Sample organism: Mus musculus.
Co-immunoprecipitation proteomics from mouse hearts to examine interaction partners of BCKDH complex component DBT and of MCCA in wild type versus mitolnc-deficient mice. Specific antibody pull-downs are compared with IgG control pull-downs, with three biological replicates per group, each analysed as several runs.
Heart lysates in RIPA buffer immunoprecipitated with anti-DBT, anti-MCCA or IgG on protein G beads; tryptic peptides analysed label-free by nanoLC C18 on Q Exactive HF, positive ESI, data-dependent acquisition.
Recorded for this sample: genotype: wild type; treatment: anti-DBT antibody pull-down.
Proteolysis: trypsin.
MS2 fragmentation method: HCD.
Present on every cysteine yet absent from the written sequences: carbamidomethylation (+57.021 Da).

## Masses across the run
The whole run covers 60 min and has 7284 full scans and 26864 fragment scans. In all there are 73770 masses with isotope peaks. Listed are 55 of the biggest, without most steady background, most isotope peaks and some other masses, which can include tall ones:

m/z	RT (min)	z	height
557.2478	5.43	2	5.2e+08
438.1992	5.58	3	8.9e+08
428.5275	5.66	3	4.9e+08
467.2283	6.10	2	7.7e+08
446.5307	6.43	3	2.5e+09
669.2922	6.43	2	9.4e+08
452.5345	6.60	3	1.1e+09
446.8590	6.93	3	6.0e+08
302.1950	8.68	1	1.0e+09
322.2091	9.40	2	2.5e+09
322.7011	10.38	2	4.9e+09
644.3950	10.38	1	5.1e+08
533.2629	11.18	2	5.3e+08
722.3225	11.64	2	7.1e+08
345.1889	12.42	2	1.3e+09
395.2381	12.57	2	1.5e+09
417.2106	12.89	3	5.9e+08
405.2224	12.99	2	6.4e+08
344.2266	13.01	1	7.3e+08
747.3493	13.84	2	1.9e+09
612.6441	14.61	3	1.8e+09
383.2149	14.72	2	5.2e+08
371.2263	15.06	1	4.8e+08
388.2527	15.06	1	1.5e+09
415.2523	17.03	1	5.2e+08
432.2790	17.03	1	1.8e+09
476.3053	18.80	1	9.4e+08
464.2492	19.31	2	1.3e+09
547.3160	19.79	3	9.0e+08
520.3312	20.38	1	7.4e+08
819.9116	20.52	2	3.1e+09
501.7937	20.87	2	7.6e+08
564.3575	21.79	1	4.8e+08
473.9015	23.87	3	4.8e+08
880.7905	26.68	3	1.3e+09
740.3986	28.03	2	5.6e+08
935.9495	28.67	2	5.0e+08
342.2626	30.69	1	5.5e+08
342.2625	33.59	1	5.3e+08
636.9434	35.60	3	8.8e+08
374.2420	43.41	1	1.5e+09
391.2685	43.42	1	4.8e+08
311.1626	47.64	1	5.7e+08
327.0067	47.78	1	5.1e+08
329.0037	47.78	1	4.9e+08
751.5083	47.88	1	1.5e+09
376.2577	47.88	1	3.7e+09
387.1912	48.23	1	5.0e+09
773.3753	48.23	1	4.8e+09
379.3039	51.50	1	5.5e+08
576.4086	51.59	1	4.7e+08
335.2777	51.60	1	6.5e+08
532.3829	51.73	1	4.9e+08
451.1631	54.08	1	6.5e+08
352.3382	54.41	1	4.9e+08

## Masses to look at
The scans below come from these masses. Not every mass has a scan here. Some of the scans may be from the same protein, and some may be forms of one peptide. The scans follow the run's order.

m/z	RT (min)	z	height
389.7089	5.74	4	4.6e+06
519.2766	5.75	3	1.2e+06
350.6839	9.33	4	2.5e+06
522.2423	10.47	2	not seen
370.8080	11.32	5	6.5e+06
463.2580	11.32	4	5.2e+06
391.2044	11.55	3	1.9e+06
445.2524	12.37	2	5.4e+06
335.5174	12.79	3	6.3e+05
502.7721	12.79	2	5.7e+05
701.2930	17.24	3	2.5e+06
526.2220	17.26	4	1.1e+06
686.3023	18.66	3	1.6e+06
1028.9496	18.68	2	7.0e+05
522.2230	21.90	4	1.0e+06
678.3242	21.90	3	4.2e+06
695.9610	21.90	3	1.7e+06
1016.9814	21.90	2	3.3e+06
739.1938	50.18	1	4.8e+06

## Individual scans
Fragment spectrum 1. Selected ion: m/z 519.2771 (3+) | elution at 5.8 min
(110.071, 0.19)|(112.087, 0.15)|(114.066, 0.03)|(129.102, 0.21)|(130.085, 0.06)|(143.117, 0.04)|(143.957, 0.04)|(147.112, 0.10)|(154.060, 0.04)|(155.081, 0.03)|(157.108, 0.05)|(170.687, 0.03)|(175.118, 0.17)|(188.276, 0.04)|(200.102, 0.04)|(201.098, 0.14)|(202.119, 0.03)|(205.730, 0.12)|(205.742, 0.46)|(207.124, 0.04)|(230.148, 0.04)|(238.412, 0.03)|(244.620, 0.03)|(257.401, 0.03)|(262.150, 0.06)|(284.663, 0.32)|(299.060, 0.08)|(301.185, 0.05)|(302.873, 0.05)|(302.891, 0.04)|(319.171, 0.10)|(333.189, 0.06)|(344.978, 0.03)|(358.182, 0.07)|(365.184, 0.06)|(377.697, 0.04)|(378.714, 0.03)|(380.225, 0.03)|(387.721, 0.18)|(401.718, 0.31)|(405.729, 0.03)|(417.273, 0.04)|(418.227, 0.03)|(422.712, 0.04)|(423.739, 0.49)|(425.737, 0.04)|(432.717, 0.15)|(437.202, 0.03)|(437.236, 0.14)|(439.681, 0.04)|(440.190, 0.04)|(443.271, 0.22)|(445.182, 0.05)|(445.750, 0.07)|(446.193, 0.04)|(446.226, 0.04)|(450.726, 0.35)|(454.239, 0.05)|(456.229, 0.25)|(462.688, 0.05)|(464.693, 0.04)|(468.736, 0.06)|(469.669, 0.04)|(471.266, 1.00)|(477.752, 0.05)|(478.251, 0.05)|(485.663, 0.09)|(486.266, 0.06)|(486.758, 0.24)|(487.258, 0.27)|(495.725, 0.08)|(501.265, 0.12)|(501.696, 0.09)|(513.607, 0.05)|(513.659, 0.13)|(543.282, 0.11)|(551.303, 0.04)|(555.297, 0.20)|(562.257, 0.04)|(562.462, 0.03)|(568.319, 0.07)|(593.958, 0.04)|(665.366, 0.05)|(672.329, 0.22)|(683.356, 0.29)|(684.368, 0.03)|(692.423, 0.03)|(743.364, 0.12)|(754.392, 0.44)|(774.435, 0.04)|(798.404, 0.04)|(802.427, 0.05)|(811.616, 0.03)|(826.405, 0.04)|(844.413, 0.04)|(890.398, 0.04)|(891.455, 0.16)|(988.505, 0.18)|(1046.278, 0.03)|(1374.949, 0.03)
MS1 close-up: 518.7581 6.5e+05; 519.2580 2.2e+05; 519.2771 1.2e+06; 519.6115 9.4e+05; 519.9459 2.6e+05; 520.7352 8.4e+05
What each peak is: 110.071 -> imm(H) | 112.087 -> imm(R-17) | 157.108 -> y1-18 | 175.118 -> y1 | 200.102 -> internal-AQ | 262.150 -> y2 | 284.663 -> b6(2+) | 319.171 -> y3 | 333.189 -> b7(2+) | 358.182 -> b4 | 377.697 -> y7(2+) | 401.718 -> b8(2+) | 437.236 -> b9(2+) | 443.271 -> a5 | 446.226 -> y8(2+) | 454.239 -> b5-17 | 456.229 -> y4 | 471.266 -> b5 | 501.265 -> b10(2+) | 543.282 -> y10(2+) | 555.297 -> y5 | 568.319 -> b6 | 665.366 -> b7 | 683.356 -> y6 | 754.392 -> y7 | 774.435 -> a8 | 802.427 -> b8 | 891.455 -> y8 | 988.505 -> y9
Rank 1: RGGSLPPHAQVHGSR [99%]
From: a variant or close relative of Basement membrane-specific heparan sulfate proteoglycan core protein (Hspg2, Q05793)

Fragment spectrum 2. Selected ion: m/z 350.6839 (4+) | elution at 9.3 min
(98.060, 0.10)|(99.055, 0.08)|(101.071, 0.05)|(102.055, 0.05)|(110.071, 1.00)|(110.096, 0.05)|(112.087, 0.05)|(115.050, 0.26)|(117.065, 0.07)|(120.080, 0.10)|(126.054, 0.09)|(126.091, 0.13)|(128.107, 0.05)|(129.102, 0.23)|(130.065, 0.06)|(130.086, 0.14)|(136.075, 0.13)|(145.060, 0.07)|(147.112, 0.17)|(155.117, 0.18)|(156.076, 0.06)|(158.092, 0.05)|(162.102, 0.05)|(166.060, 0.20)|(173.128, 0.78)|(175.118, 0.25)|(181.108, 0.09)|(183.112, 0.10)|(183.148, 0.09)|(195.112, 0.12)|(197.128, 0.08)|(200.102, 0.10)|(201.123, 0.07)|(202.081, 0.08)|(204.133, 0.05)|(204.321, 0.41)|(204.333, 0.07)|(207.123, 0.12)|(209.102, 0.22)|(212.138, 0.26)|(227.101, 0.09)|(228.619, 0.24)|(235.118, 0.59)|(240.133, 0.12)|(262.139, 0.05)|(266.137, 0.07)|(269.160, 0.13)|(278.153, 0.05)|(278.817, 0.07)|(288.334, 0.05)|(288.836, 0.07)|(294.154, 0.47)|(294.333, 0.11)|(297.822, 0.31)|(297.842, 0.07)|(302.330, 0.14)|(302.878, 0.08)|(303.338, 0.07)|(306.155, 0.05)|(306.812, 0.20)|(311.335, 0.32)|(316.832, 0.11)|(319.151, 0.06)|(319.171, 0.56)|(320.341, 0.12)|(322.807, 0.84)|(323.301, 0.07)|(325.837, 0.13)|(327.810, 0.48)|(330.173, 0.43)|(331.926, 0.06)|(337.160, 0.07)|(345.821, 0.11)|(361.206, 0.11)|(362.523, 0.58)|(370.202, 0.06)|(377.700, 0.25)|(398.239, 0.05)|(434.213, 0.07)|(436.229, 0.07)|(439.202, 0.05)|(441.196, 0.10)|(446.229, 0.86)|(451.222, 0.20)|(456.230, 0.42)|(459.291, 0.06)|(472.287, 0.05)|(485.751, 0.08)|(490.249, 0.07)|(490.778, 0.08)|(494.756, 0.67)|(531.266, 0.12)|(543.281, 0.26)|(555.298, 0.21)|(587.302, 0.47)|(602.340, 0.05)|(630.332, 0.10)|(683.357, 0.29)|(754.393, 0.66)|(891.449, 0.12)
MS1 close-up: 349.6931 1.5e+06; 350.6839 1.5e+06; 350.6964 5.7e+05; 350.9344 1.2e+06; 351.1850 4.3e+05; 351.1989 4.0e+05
Relative to scan 1, this peptide measures about 156.10 Da lighter. Recurring here: scan 1's y4, y5, y6, y7, y7(2+), y8, y8(2+) and y10(2+). Moved by the same mass: that scan's b4 to 202.081 (b3 here).
What each peak is: 101.071 -> imm(Q) | 110.071 -> imm(H) | 112.087 -> imm(R-17) | 115.050 -> b2 | 117.065 -> internal-GS-28 | 145.060 -> internal-GS | 158.092 -> y1-17 | 173.128 -> internal-SL-28 | 175.118 -> y1 | 181.108 -> internal-HA-28 | 183.112 -> internal-SL-18 | 195.112 -> internal-PP | 200.102 -> internal-AQ | 201.123 -> internal-SL | 202.081 -> b3 | 207.123 -> internal-PH-28 | 209.102 -> internal-HA | 228.619 -> y4(2+) | 235.118 -> internal-PH | 278.153 -> y5(2+) | 294.154 -> internal-VHG | 297.822 -> y8(3+) | 306.155 -> internal-PHA | 319.171 -> y3 | 330.173 -> y9(3+) | 337.160 -> internal-HAQ | 362.523 -> y10(3+) | 377.700 -> y7(2+) | 434.213 -> internal-PHAQ | 436.229 -> internal-HAQV | 439.202 -> y4-17 | 446.229 -> y8(2+) | 456.230 -> y4 | 485.751 -> y9-18(2+) | 494.756 -> y9(2+) | 531.266 -> internal-PPHAQ | 543.281 -> y10(2+) | 555.298 -> y5 | 630.332 -> internal-PPHAQV | 683.357 -> y6 | 754.393 -> y7 | 891.449 -> y8
Rank 1: GGSLPPHAQVHGSR [99%]
From: a variant or close relative of Basement membrane-specific heparan sulfate proteoglycan core protein (Hspg2, Q05793)

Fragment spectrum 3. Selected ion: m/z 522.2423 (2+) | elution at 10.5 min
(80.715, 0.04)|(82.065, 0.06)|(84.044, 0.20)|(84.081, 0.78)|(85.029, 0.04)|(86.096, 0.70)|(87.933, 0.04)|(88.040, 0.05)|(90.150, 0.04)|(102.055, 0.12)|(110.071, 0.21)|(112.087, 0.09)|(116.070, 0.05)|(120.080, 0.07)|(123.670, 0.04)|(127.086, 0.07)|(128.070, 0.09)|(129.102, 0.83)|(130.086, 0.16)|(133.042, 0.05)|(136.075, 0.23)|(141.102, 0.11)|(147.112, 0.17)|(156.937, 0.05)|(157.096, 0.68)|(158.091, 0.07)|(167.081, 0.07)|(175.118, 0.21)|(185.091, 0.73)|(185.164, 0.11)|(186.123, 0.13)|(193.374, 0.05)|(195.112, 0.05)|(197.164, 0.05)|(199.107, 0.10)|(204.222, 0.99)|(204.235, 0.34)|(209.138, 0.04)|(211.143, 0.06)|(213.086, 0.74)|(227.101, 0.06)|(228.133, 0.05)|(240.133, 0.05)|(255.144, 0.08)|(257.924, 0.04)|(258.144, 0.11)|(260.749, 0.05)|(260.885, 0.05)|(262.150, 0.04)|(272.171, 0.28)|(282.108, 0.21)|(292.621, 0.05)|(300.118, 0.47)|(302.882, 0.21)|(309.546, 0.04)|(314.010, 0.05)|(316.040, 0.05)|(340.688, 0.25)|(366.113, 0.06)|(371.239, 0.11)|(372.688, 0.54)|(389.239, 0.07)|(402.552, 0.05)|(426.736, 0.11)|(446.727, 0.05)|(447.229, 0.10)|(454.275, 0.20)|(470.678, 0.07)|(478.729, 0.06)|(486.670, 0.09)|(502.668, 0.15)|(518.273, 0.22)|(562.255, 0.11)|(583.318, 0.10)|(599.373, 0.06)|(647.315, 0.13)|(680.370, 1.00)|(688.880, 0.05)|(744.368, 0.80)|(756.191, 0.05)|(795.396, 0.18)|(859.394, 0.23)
What each peak is: 84.044 -> imm(E-18) | 88.040 -> imm(D) | 102.055 -> imm(E) | 112.087 -> imm(R-17) | 157.096 -> a2 | 158.091 -> y1-17 | 167.081 -> b2-18 | 175.118 -> y1 | 185.091 -> b2 | 255.144 -> y2-17 | 272.171 -> y2 | 282.108 -> b3-18 | 300.118 -> b3 | 340.688 -> y6-64(2+) | 371.239 -> y3 | 372.688 -> y6(2+) | 446.727 -> y8-64(2+) | 454.275 -> y4-64 | 478.729 -> y8(2+) | 518.273 -> y4 | 583.318 -> y5-64 | 647.315 -> y5 | 680.370 -> y6-64 | 744.368 -> y6 | 795.396 -> y7-64 | 859.394 -> y7
Rank 1: SPDPEM(ox)VPR [99%]
From: Protein transport protein Sec16A (Sec16a, E9QAT4)

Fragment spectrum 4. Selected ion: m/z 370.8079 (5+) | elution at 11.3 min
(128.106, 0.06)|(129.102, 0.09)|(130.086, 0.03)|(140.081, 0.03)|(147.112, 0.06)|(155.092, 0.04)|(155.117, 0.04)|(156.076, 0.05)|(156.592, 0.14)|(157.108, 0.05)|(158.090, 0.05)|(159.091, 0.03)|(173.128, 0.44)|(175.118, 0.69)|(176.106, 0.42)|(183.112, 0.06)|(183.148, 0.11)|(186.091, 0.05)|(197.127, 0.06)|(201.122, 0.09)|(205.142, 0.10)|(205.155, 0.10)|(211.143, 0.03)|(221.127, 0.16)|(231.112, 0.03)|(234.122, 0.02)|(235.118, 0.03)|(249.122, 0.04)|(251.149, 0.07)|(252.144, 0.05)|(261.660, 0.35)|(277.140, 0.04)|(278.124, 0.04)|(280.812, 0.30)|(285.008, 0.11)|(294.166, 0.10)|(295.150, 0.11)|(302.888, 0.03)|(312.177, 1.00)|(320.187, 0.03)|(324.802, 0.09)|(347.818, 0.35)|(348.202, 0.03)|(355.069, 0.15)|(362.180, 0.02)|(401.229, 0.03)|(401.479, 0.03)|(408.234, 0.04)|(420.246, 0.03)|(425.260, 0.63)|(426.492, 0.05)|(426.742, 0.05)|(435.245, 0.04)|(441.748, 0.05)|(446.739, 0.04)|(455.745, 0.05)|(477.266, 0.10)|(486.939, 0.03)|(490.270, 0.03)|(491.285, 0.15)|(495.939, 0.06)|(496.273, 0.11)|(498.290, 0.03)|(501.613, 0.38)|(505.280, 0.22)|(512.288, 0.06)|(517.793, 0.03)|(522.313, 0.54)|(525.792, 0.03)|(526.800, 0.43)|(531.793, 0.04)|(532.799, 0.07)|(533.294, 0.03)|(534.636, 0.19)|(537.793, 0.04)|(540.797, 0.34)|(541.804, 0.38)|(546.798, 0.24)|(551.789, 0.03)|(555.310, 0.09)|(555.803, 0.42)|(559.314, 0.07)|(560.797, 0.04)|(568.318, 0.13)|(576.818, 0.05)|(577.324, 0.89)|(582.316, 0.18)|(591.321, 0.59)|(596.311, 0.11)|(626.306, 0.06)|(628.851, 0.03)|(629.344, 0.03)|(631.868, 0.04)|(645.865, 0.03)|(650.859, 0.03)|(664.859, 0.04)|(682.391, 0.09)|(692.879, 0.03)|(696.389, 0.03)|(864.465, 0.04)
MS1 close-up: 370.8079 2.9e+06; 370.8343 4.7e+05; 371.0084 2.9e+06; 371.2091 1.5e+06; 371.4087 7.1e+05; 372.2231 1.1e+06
What each peak is: 156.592 -> y2(2+) | 157.108 -> y1-18 | 158.090 -> y1-17 | 175.118 -> y1 | 221.127 -> a2 | 231.112 -> b2-18 | 249.122 -> b2 | 261.660 -> y4(2+) | 294.166 -> y2-18 | 295.150 -> y2-17 | 312.177 -> y2 | 348.202 -> internal-PLH | 408.234 -> y3-17 | 425.260 -> y3 | 501.613 -> y13(3+) | 522.313 -> y4 | 533.294 -> b9-18(2+) | 534.636 -> y14(3+) | 559.314 -> y10(2+) | 568.318 -> y15(3+) | 576.818 -> b10-18(2+) | 596.311 -> internal-PRPSSA | 628.851 -> y11-17(2+) | 664.859 -> b12(2+) | 692.879 -> y12-17(2+) | 864.465 -> y8
Rank 1: FTVTQRPRPSSAPLHR [99%]
From: a variant or close relative of Basement membrane-specific heparan sulfate proteoglycan core protein (Hspg2, Q05793)

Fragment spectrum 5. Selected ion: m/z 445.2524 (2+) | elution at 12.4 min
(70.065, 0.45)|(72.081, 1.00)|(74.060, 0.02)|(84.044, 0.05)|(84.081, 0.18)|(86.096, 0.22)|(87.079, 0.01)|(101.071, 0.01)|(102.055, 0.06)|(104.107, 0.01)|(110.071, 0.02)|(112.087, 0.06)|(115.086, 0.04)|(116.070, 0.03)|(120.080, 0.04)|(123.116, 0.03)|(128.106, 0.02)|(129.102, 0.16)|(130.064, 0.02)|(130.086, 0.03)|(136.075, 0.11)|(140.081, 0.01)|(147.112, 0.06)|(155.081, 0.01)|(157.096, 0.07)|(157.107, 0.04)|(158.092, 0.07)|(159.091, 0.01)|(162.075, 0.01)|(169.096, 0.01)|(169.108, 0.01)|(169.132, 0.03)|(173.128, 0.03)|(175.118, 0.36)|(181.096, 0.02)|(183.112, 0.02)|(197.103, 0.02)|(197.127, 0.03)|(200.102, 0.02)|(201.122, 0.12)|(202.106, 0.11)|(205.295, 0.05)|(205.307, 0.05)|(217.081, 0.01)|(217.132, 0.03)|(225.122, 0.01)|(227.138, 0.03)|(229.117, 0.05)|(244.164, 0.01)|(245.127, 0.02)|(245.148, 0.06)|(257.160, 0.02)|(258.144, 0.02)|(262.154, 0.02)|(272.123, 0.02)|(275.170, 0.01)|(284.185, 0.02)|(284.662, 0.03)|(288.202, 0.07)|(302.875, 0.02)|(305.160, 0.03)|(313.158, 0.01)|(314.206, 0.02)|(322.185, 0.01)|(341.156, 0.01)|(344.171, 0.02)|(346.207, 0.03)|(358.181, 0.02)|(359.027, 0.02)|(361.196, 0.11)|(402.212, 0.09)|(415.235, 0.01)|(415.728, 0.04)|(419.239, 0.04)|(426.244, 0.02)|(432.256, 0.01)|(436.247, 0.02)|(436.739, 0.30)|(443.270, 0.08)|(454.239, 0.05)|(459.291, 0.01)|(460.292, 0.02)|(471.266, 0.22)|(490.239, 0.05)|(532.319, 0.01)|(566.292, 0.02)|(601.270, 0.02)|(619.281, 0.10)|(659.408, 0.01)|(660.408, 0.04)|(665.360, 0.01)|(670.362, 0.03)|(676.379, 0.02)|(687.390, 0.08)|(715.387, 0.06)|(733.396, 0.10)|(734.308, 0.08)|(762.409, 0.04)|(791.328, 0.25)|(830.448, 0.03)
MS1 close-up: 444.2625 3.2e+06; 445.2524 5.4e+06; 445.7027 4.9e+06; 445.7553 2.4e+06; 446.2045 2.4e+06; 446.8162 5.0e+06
What each peak is: 70.065 -> imm(P) | 86.096 -> imm(L/I) | 112.087 -> imm(R-17) | 120.080 -> imm(F) | 157.107 -> y1-18 | 158.092 -> y1-17 | 175.118 -> y1 | 197.103 -> b2-17 | 258.144 -> internal-GSL | 284.662 -> b6(2+) | 305.160 -> y2-17 | 322.185 -> y2 | 341.156 -> b4-17 | 358.181 -> b4 | 402.212 -> y3-17 | 419.239 -> y3 | 436.247 -> prec-18(2+) | 436.739 -> prec-17(2+) | 443.270 -> a5 | 454.239 -> b5-17 | 471.266 -> b5 | 532.319 -> y4 | 676.379 -> y6 | 687.390 -> a7 | 715.387 -> b7 | 733.396 -> y7
Rank 1: RGGSLPFR [99%]
From: a variant or close relative of Basement membrane-specific heparan sulfate proteoglycan core protein (Hspg2, Q05793)
Likely co-fragmented peptide: VGDEEWR, charge 2, m/z 445.70; its peaks: 157.096 -> b2 | 272.123 -> b3 | 361.196 -> y2 | 490.239 -> y3 | 619.281 -> y4 | 734.308 -> y5 | 791.328 -> y6

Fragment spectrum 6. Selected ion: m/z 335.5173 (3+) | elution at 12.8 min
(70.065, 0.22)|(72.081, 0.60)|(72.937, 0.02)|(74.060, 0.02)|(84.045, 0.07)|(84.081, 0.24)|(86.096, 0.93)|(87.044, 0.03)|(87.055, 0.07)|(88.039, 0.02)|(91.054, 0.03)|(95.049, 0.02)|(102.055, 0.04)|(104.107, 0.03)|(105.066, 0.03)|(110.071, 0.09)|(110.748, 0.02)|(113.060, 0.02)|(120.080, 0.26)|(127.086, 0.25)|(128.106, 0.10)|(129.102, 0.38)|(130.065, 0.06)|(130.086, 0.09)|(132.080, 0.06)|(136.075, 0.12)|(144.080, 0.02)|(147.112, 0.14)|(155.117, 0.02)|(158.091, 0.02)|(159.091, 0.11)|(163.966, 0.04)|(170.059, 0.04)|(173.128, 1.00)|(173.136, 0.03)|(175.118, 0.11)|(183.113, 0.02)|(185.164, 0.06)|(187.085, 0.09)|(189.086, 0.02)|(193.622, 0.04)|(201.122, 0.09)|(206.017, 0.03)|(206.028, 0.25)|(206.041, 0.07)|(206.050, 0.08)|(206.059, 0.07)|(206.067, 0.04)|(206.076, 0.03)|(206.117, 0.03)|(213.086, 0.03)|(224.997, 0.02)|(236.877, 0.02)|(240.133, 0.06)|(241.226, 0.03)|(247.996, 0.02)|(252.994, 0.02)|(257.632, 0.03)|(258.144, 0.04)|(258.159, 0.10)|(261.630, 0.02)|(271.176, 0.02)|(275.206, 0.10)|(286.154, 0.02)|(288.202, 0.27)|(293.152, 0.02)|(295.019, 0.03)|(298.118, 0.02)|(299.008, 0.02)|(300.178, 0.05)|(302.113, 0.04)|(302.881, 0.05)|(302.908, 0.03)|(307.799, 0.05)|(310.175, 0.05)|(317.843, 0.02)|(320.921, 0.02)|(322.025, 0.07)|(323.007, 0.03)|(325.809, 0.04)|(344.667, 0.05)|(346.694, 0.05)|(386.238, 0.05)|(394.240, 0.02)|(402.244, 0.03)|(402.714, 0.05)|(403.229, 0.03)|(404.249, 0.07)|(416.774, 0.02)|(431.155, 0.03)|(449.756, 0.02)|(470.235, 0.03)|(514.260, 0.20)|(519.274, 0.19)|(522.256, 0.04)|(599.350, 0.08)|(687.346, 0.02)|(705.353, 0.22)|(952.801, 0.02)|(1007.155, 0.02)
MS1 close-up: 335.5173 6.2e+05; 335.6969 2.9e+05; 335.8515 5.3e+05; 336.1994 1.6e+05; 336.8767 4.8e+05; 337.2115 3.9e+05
What each peak is: 72.081 -> imm(V) | 74.060 -> y1(2+) | 84.045 -> imm(E-18) | 84.081 -> imm(K-17) | 86.096 -> imm(L/I) | 88.039 -> imm(D) | 102.055 -> imm(E) | 129.102 -> y1-18 | 130.086 -> y1-17 | 147.112 -> y1 | 159.091 -> imm(W) | 173.128 -> a2 | 183.113 -> b2-18 | 193.622 -> y3-18(2+) | 201.122 -> b2 | 240.133 -> internal-EK-18 | 258.144 -> internal-EK | 258.159 -> internal-VW-28 | 275.206 -> y2 | 286.154 -> internal-VW | 302.113 -> internal-WD | 344.667 -> y5-17(2+) | 386.238 -> y3-18 | 402.714 -> y6(2+) | 404.249 -> y3 | 431.155 -> internal-WDE | 514.260 -> internal-IVWD | 519.274 -> y4 | 687.346 -> y5-18 | 705.353 -> y5
Rank 1: SIVWDEKK [99%]
From: Protein transport protein Sec16A (Sec16a, E9QAT4)

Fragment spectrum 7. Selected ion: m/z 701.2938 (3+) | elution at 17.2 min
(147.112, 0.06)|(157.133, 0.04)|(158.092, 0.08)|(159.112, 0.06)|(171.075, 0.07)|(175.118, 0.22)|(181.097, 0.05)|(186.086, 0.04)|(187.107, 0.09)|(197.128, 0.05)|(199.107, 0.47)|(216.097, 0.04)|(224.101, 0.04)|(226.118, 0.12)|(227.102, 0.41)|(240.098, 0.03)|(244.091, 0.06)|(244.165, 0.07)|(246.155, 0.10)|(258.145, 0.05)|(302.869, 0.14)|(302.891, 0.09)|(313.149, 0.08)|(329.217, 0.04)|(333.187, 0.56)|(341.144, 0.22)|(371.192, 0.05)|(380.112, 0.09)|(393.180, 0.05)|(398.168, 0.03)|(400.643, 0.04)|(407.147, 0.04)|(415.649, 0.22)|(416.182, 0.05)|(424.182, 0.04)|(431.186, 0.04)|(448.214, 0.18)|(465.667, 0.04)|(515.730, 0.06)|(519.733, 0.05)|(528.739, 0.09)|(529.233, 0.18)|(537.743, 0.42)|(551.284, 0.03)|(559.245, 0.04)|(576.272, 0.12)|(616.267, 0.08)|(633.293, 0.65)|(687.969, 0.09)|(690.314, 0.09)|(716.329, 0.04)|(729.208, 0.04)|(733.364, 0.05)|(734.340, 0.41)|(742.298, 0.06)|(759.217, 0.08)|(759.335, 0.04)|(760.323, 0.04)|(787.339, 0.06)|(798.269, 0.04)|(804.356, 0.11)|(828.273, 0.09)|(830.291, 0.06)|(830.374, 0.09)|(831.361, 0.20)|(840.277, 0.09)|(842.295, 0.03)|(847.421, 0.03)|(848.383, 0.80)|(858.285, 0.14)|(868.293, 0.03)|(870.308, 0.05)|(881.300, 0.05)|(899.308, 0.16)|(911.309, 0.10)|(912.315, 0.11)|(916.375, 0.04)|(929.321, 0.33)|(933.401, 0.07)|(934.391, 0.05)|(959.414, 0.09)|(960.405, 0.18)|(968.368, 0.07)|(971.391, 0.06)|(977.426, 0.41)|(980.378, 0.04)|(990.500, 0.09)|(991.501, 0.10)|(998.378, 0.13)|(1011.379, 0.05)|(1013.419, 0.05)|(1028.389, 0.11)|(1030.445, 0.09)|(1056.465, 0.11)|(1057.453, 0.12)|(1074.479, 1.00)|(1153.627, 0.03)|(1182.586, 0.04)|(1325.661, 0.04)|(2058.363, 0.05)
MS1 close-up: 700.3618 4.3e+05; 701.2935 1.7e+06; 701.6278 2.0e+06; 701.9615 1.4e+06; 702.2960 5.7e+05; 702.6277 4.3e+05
What each peak is: 158.092 -> y1-17 | 159.112 -> a2 | 175.118 -> y1 | 186.086 -> internal-GQ | 187.107 -> b2 | 197.128 -> internal-VP | 199.107 -> internal-PE-28 | 216.097 -> y4-17(2+) | 226.118 -> b3-18 | 227.102 -> internal-PE | 244.091 -> internal-EN | 246.155 -> y2 | 258.145 -> internal-SGI | 333.187 -> y3 | 341.144 -> internal-PEN | 416.182 -> y8-17(2+) | 431.186 -> y4-17 | 448.214 -> y4 | 528.739 -> y10-18(2+) | 529.233 -> y10-17(2+) | 537.743 -> y10(2+) | 559.245 -> y5-17 | 576.272 -> y5 | 616.267 -> y6-17 | 633.293 -> y6 | 716.329 -> y7-18 | 734.340 -> y7 | 759.217 -> b7 | 830.291 -> a8 | 830.374 -> y8-18 | 831.361 -> y8-17 | 840.277 -> b8-18 | 848.383 -> y8 | 858.285 -> b8 | 911.309 -> b9-18 | 912.315 -> b9-18 isotope | 929.321 -> b9 | 959.414 -> y9-18 | 960.405 -> y9-17 | 977.426 -> y9 | 1028.389 -> b10 | 1056.465 -> y10-18 | 1057.453 -> y10-17 | 1074.479 -> y10
Rank 1: VSGISM(ox)DVAVPENTGQDSAR plus an iron(III) ion in place of three protons (+52.911 Da), site not determined [90%]
From: a variant or close relative of Basement membrane-specific heparan sulfate proteoglycan core protein (Hspg2, Q05793)

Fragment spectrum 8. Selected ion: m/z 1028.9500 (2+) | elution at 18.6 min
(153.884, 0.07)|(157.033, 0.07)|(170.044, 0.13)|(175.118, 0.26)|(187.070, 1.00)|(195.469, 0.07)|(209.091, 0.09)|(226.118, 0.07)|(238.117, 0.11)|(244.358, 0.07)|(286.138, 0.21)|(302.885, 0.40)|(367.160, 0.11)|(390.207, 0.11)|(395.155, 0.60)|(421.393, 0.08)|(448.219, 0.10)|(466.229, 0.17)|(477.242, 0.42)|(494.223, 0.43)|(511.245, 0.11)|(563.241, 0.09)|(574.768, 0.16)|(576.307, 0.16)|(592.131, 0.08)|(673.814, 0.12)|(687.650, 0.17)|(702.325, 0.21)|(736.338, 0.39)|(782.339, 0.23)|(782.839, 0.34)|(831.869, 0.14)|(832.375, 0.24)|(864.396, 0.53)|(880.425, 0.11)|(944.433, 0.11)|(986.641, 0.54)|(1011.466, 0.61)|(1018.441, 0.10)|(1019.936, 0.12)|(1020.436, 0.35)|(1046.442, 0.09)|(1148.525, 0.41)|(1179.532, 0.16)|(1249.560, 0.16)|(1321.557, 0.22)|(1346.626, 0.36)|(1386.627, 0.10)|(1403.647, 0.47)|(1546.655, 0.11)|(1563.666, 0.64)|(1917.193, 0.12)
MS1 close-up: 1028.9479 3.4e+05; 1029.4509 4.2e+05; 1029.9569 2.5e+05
What each peak is: 175.118 -> y1 | 187.070 -> internal-GE | 209.091 -> b2 | 238.117 -> a3 | 286.138 -> internal-GEV | 367.160 -> a4 | 390.207 -> y3 | 395.155 -> b4 | 466.229 -> a5 | 477.242 -> y4 | 494.223 -> b5 | 574.768 -> y9(2+) | 576.307 -> y5 | 673.814 -> y11(2+) | 702.325 -> y12(2+) | 736.338 -> y6 | 782.339 -> y13(2+) | 782.839 -> y13(2+) isotope | 831.869 -> y14(2+) | 832.375 -> y14(2+) isotope | 864.396 -> y7 | 1011.466 -> y8 | 1018.441 -> a10 | 1019.936 -> prec-18(2+) | 1020.436 -> prec-17(2+) | 1046.442 -> b10 | 1148.525 -> y9 | 1249.560 -> y10 | 1321.557 -> b12 | 1346.626 -> y11 | 1386.627 -> y12-17 | 1403.647 -> y12 | 1546.655 -> y13-17 | 1563.666 -> y13
Rank 1: (pyro)-QPGEVCGPTHFQCVSTNR [99%]
From: Basement membrane-specific heparan sulfate proteoglycan core protein (Hspg2, Q05793)

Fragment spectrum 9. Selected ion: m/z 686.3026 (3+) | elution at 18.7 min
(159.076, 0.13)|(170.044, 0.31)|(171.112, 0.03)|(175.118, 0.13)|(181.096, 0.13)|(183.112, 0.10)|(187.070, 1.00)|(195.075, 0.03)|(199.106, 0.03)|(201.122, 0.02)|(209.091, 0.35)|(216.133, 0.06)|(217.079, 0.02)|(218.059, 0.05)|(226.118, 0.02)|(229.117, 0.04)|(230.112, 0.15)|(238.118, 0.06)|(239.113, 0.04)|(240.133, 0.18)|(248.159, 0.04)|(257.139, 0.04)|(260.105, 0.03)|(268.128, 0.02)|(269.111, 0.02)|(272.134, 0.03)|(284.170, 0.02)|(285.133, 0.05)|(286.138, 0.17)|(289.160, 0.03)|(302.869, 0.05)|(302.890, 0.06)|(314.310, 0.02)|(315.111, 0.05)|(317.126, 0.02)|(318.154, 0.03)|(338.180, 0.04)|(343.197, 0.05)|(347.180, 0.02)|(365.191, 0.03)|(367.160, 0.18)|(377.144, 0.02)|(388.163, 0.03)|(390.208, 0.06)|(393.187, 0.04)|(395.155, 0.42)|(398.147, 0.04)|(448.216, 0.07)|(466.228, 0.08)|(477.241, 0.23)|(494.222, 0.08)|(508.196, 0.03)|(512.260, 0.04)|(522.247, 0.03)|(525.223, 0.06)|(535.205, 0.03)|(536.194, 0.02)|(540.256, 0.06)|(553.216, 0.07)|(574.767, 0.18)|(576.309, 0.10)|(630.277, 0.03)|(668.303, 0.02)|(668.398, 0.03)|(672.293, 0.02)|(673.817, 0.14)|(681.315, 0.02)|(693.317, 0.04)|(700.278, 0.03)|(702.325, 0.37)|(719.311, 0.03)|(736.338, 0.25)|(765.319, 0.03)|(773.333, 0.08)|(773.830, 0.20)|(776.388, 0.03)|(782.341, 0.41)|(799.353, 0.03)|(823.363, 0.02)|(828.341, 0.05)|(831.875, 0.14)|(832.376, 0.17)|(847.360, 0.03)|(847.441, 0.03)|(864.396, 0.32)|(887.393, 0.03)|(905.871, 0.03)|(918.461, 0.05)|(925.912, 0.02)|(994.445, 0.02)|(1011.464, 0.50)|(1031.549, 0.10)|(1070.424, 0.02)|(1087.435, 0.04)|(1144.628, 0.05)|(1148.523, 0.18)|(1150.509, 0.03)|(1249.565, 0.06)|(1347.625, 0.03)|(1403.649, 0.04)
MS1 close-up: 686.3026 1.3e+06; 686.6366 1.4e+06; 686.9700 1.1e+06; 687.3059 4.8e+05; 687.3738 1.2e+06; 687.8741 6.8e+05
The same neutral mass as scan 8, in a different charge state and at about the same time. Recurring here: scan 8's y9, y9(2+), y10, y11(2+), y12, y12(2+), y13(2+) and y14(2+).
What each peak is: 159.076 -> internal-GE-28 | 171.112 -> internal-PT-28 | 175.118 -> y1 | 181.096 -> a2 | 187.070 -> internal-GE | 199.106 -> internal-PT | 201.122 -> internal-EV-28 | 209.091 -> b2 | 218.059 -> internal-CG | 229.117 -> internal-EV | 238.118 -> a3 | 239.113 -> internal-TH | 257.139 -> internal-HF-28 | 260.105 -> internal-VC | 268.128 -> internal-GEV-18 | 272.134 -> y2-17 | 285.133 -> internal-HF | 286.138 -> internal-GEV | 289.160 -> y2 | 315.111 -> internal-CGP | 317.126 -> internal-VCG | 367.160 -> a4 | 377.144 -> b4-18 | 388.163 -> internal-QCV | 390.208 -> y3 | 393.187 -> internal-GPTH | 395.155 -> b4 | 466.228 -> a5 | 477.241 -> y4 | 494.222 -> b5 | 574.767 -> y9(2+) | 576.309 -> y5 | 673.817 -> y11(2+) | 693.317 -> y12-18(2+) | 702.325 -> y12(2+) | 719.311 -> y6-17 | 736.338 -> y6 | 773.333 -> y13-18(2+) | 773.830 -> y13-17(2+) | 782.341 -> y13(2+) | 823.363 -> y14-17(2+) | 831.875 -> y14(2+) | 832.376 -> y14(2+) isotope | 864.396 -> y7 | 887.393 -> y15-18(2+) | 994.445 -> y8-17 | 1011.464 -> y8 | 1148.523 -> y9 | 1249.565 -> y10 | 1403.649 -> y12
Rank 1: (pyro)-QPGEVCGPTHFQCVSTNR [99%]
From: Basement membrane-specific heparan sulfate proteoglycan core protein (Hspg2, Q05793)

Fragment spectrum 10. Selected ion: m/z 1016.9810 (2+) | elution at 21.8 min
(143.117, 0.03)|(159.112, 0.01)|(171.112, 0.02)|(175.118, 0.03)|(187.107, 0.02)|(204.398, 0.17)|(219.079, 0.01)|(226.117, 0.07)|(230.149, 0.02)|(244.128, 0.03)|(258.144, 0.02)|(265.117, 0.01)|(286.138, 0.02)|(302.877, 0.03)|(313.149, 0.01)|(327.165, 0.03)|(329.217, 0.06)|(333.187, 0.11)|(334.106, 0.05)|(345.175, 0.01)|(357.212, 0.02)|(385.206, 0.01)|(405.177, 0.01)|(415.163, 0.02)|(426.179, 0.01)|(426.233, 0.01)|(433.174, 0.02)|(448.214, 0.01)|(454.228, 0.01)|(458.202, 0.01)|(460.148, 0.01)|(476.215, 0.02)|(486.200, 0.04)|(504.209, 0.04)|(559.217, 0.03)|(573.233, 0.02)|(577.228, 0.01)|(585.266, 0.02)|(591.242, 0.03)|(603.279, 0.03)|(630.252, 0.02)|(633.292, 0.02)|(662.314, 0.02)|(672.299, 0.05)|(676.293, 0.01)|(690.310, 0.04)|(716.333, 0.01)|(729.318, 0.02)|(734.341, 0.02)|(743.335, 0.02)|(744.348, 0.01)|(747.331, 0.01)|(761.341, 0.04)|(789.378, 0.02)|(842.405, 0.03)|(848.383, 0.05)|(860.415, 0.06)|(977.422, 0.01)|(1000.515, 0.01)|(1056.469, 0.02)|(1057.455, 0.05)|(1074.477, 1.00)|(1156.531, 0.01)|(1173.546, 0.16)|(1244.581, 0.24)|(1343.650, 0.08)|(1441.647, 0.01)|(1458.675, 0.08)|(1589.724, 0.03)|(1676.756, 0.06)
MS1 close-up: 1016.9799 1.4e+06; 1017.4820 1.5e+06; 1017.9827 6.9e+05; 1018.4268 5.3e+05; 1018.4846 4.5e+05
Compared with scan 7, the neutral mass is about 68.91 Da lighter. The peaks in common include scan 7's y1, y3, y4, y6, y7, y8, y9 and y10. Shifted by that mass: scan 7's b7 to 690.310, b8 to 789.378, b9 to 860.415.
What each peak is: 143.117 -> internal-GI-28 | 159.112 -> a2 | 171.112 -> internal-GI | 175.118 -> y1 | 187.107 -> b2 | 219.079 -> internal-SM | 226.117 -> b3-18 | 244.128 -> b3 | 258.144 -> internal-SGI | 286.138 -> internal-DVA | 329.217 -> a4 | 333.187 -> y3 | 334.106 -> internal-SMD | 345.175 -> internal-SGIS | 357.212 -> b4 | 385.206 -> internal-DVAV | 426.233 -> b5-18 | 433.174 -> internal-SMDV | 448.214 -> y4 | 633.292 -> y6 | 662.314 -> a7 | 672.299 -> b7-18 | 690.310 -> b7 | 716.333 -> y7-18 | 734.341 -> y7 | 789.378 -> b8 | 842.405 -> b9-18 | 848.383 -> y8 | 860.415 -> b9 | 977.422 -> y9 | 1056.469 -> y10-18 | 1057.455 -> y10-17 | 1074.477 -> y10 | 1173.546 -> y11 | 1244.581 -> y12 | 1343.650 -> y13 | 1441.647 -> y14-17 | 1458.675 -> y14 | 1589.724 -> y15 | 1676.756 -> y16
Rank 1: VSGISMDVAVPENTGQDSAR [99%]
From: a variant or close relative of Basement membrane-specific heparan sulfate proteoglycan core protein (Hspg2, Q05793)

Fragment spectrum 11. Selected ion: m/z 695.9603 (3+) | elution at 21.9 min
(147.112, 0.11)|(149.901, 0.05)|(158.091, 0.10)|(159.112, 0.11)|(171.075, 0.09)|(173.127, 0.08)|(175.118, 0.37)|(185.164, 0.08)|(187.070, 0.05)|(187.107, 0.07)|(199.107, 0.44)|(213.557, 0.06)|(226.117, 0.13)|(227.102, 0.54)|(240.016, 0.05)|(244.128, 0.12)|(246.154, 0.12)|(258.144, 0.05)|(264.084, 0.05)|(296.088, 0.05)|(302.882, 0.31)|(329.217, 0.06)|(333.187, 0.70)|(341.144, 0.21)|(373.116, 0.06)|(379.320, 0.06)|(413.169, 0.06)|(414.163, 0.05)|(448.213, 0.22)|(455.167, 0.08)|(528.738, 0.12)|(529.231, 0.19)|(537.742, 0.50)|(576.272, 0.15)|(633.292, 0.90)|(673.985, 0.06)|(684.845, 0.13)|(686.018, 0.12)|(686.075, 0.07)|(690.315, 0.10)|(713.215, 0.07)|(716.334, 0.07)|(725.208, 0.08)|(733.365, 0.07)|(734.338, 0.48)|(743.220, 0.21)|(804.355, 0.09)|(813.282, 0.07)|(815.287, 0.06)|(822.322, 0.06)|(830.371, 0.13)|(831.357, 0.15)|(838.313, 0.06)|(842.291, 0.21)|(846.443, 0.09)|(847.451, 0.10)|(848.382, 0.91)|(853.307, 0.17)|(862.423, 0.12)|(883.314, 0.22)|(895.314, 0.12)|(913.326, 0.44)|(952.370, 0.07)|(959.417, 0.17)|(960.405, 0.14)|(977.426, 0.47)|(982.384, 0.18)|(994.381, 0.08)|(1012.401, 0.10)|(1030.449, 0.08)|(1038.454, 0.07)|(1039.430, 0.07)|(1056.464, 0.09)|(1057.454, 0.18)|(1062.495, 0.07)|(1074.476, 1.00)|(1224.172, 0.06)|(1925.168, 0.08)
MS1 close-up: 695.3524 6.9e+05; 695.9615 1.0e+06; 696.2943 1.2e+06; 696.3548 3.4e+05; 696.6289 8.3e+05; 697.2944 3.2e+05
Compared with scan 7, this peptide measures about 16.00 Da lighter. Recurring here: scan 7's y4, y5, y6, y7, y8, y9, y10 and y10(2+). Moved by the same mass: scan 7's b7 to 743.220, b8 to 842.291, b9 to 913.326, b10 to 1012.401.
What each peak is: 158.091 -> y1-17 | 159.112 -> a2 | 175.118 -> y1 | 187.107 -> b2 | 199.107 -> internal-PE-28 | 226.117 -> b3-18 | 227.102 -> internal-PE | 244.128 -> b3 | 246.154 -> y2 | 258.144 -> internal-SGI | 333.187 -> y3 | 341.144 -> internal-PEN | 448.213 -> y4 | 528.738 -> y10-18(2+) | 529.231 -> y10-17(2+) | 537.742 -> y10(2+) | 576.272 -> y5 | 633.292 -> y6 | 716.334 -> y7-18 | 725.208 -> b7-18 | 734.338 -> y7 | 743.220 -> b7 | 830.371 -> y8-18 | 831.357 -> y8-17 | 842.291 -> b8 | 848.382 -> y8 | 895.314 -> b9-18 | 913.326 -> b9 | 959.417 -> y9-18 | 960.405 -> y9-17 | 977.426 -> y9 | 994.381 -> b10-18 | 1012.401 -> b10 | 1056.464 -> y10-18 | 1057.454 -> y10-17 | 1074.476 -> y10
Rank 1: VSGISMDVAVPENTGQDSAR and an iron(III) ion in place of three protons (+52.911 Da), position not fixed by the fragments [90%]
From: a variant or close relative of Basement membrane-specific heparan sulfate proteoglycan core protein (Hspg2, Q05793)

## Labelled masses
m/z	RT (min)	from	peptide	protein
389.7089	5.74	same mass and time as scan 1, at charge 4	RGGSLPPHAQVHGSR	a variant or close relative of Hspg2
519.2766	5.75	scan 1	RGGSLPPHAQVHGSR	a variant or close relative of Hspg2
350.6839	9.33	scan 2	GGSLPPHAQVHGSR	a variant or close relative of Hspg2
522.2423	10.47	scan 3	SPDPEM(ox)VPR	Sec16a
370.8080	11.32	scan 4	FTVTQRPRPSSAPLHR	a variant or close relative of Hspg2
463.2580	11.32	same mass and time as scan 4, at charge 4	FTVTQRPRPSSAPLHR	a variant or close relative of Hspg2
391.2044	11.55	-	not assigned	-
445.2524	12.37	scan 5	RGGSLPFR	a variant or close relative of Hspg2
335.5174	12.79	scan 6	SIVWDEKK	Sec16a
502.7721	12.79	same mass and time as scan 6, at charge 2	SIVWDEKK	Sec16a
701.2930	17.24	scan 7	VSGISM(ox)DVAVPENTGQDSAR + an iron(III) ion in place of three protons (+52.911 Da) (site open)	a variant or close relative of Hspg2
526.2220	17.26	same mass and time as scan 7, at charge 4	VSGISM(ox)DVAVPENTGQDSAR, carrying an iron(III) ion in place of three protons (+52.911 Da) at an undetermined site	a variant or close relative of Hspg2
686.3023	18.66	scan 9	(pyro)-QPGEVCGPTHFQCVSTNR	Hspg2
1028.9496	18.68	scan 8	(pyro)-QPGEVCGPTHFQCVSTNR	Hspg2
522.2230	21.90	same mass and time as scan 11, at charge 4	VSGISMDVAVPENTGQDSAR plus an iron(III) ion in place of three protons (+52.911 Da), site not determined	a variant or close relative of Hspg2
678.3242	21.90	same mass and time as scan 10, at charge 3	VSGISMDVAVPENTGQDSAR	a variant or close relative of Hspg2
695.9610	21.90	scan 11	VSGISMDVAVPENTGQDSAR with an iron(III) ion in place of three protons (+52.911 Da) (unlocalised)	a variant or close relative of Hspg2
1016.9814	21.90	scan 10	VSGISMDVAVPENTGQDSAR	a variant or close relative of Hspg2
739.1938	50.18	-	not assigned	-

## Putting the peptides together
- Scans 1, 2, 4, 5, 7, 8, 9, 10 and 11: 6 peptides of Basement membrane-specific heparan sulfate proteoglycan core protein (Hspg2, Q05793) or of its close relatives.
- Scans 3 and 6: 2 peptides of Protein transport protein Sec16A (Sec16a, E9QAT4). These scans cover residues 2043-2051 and 2150-2157 of its 2357 residues.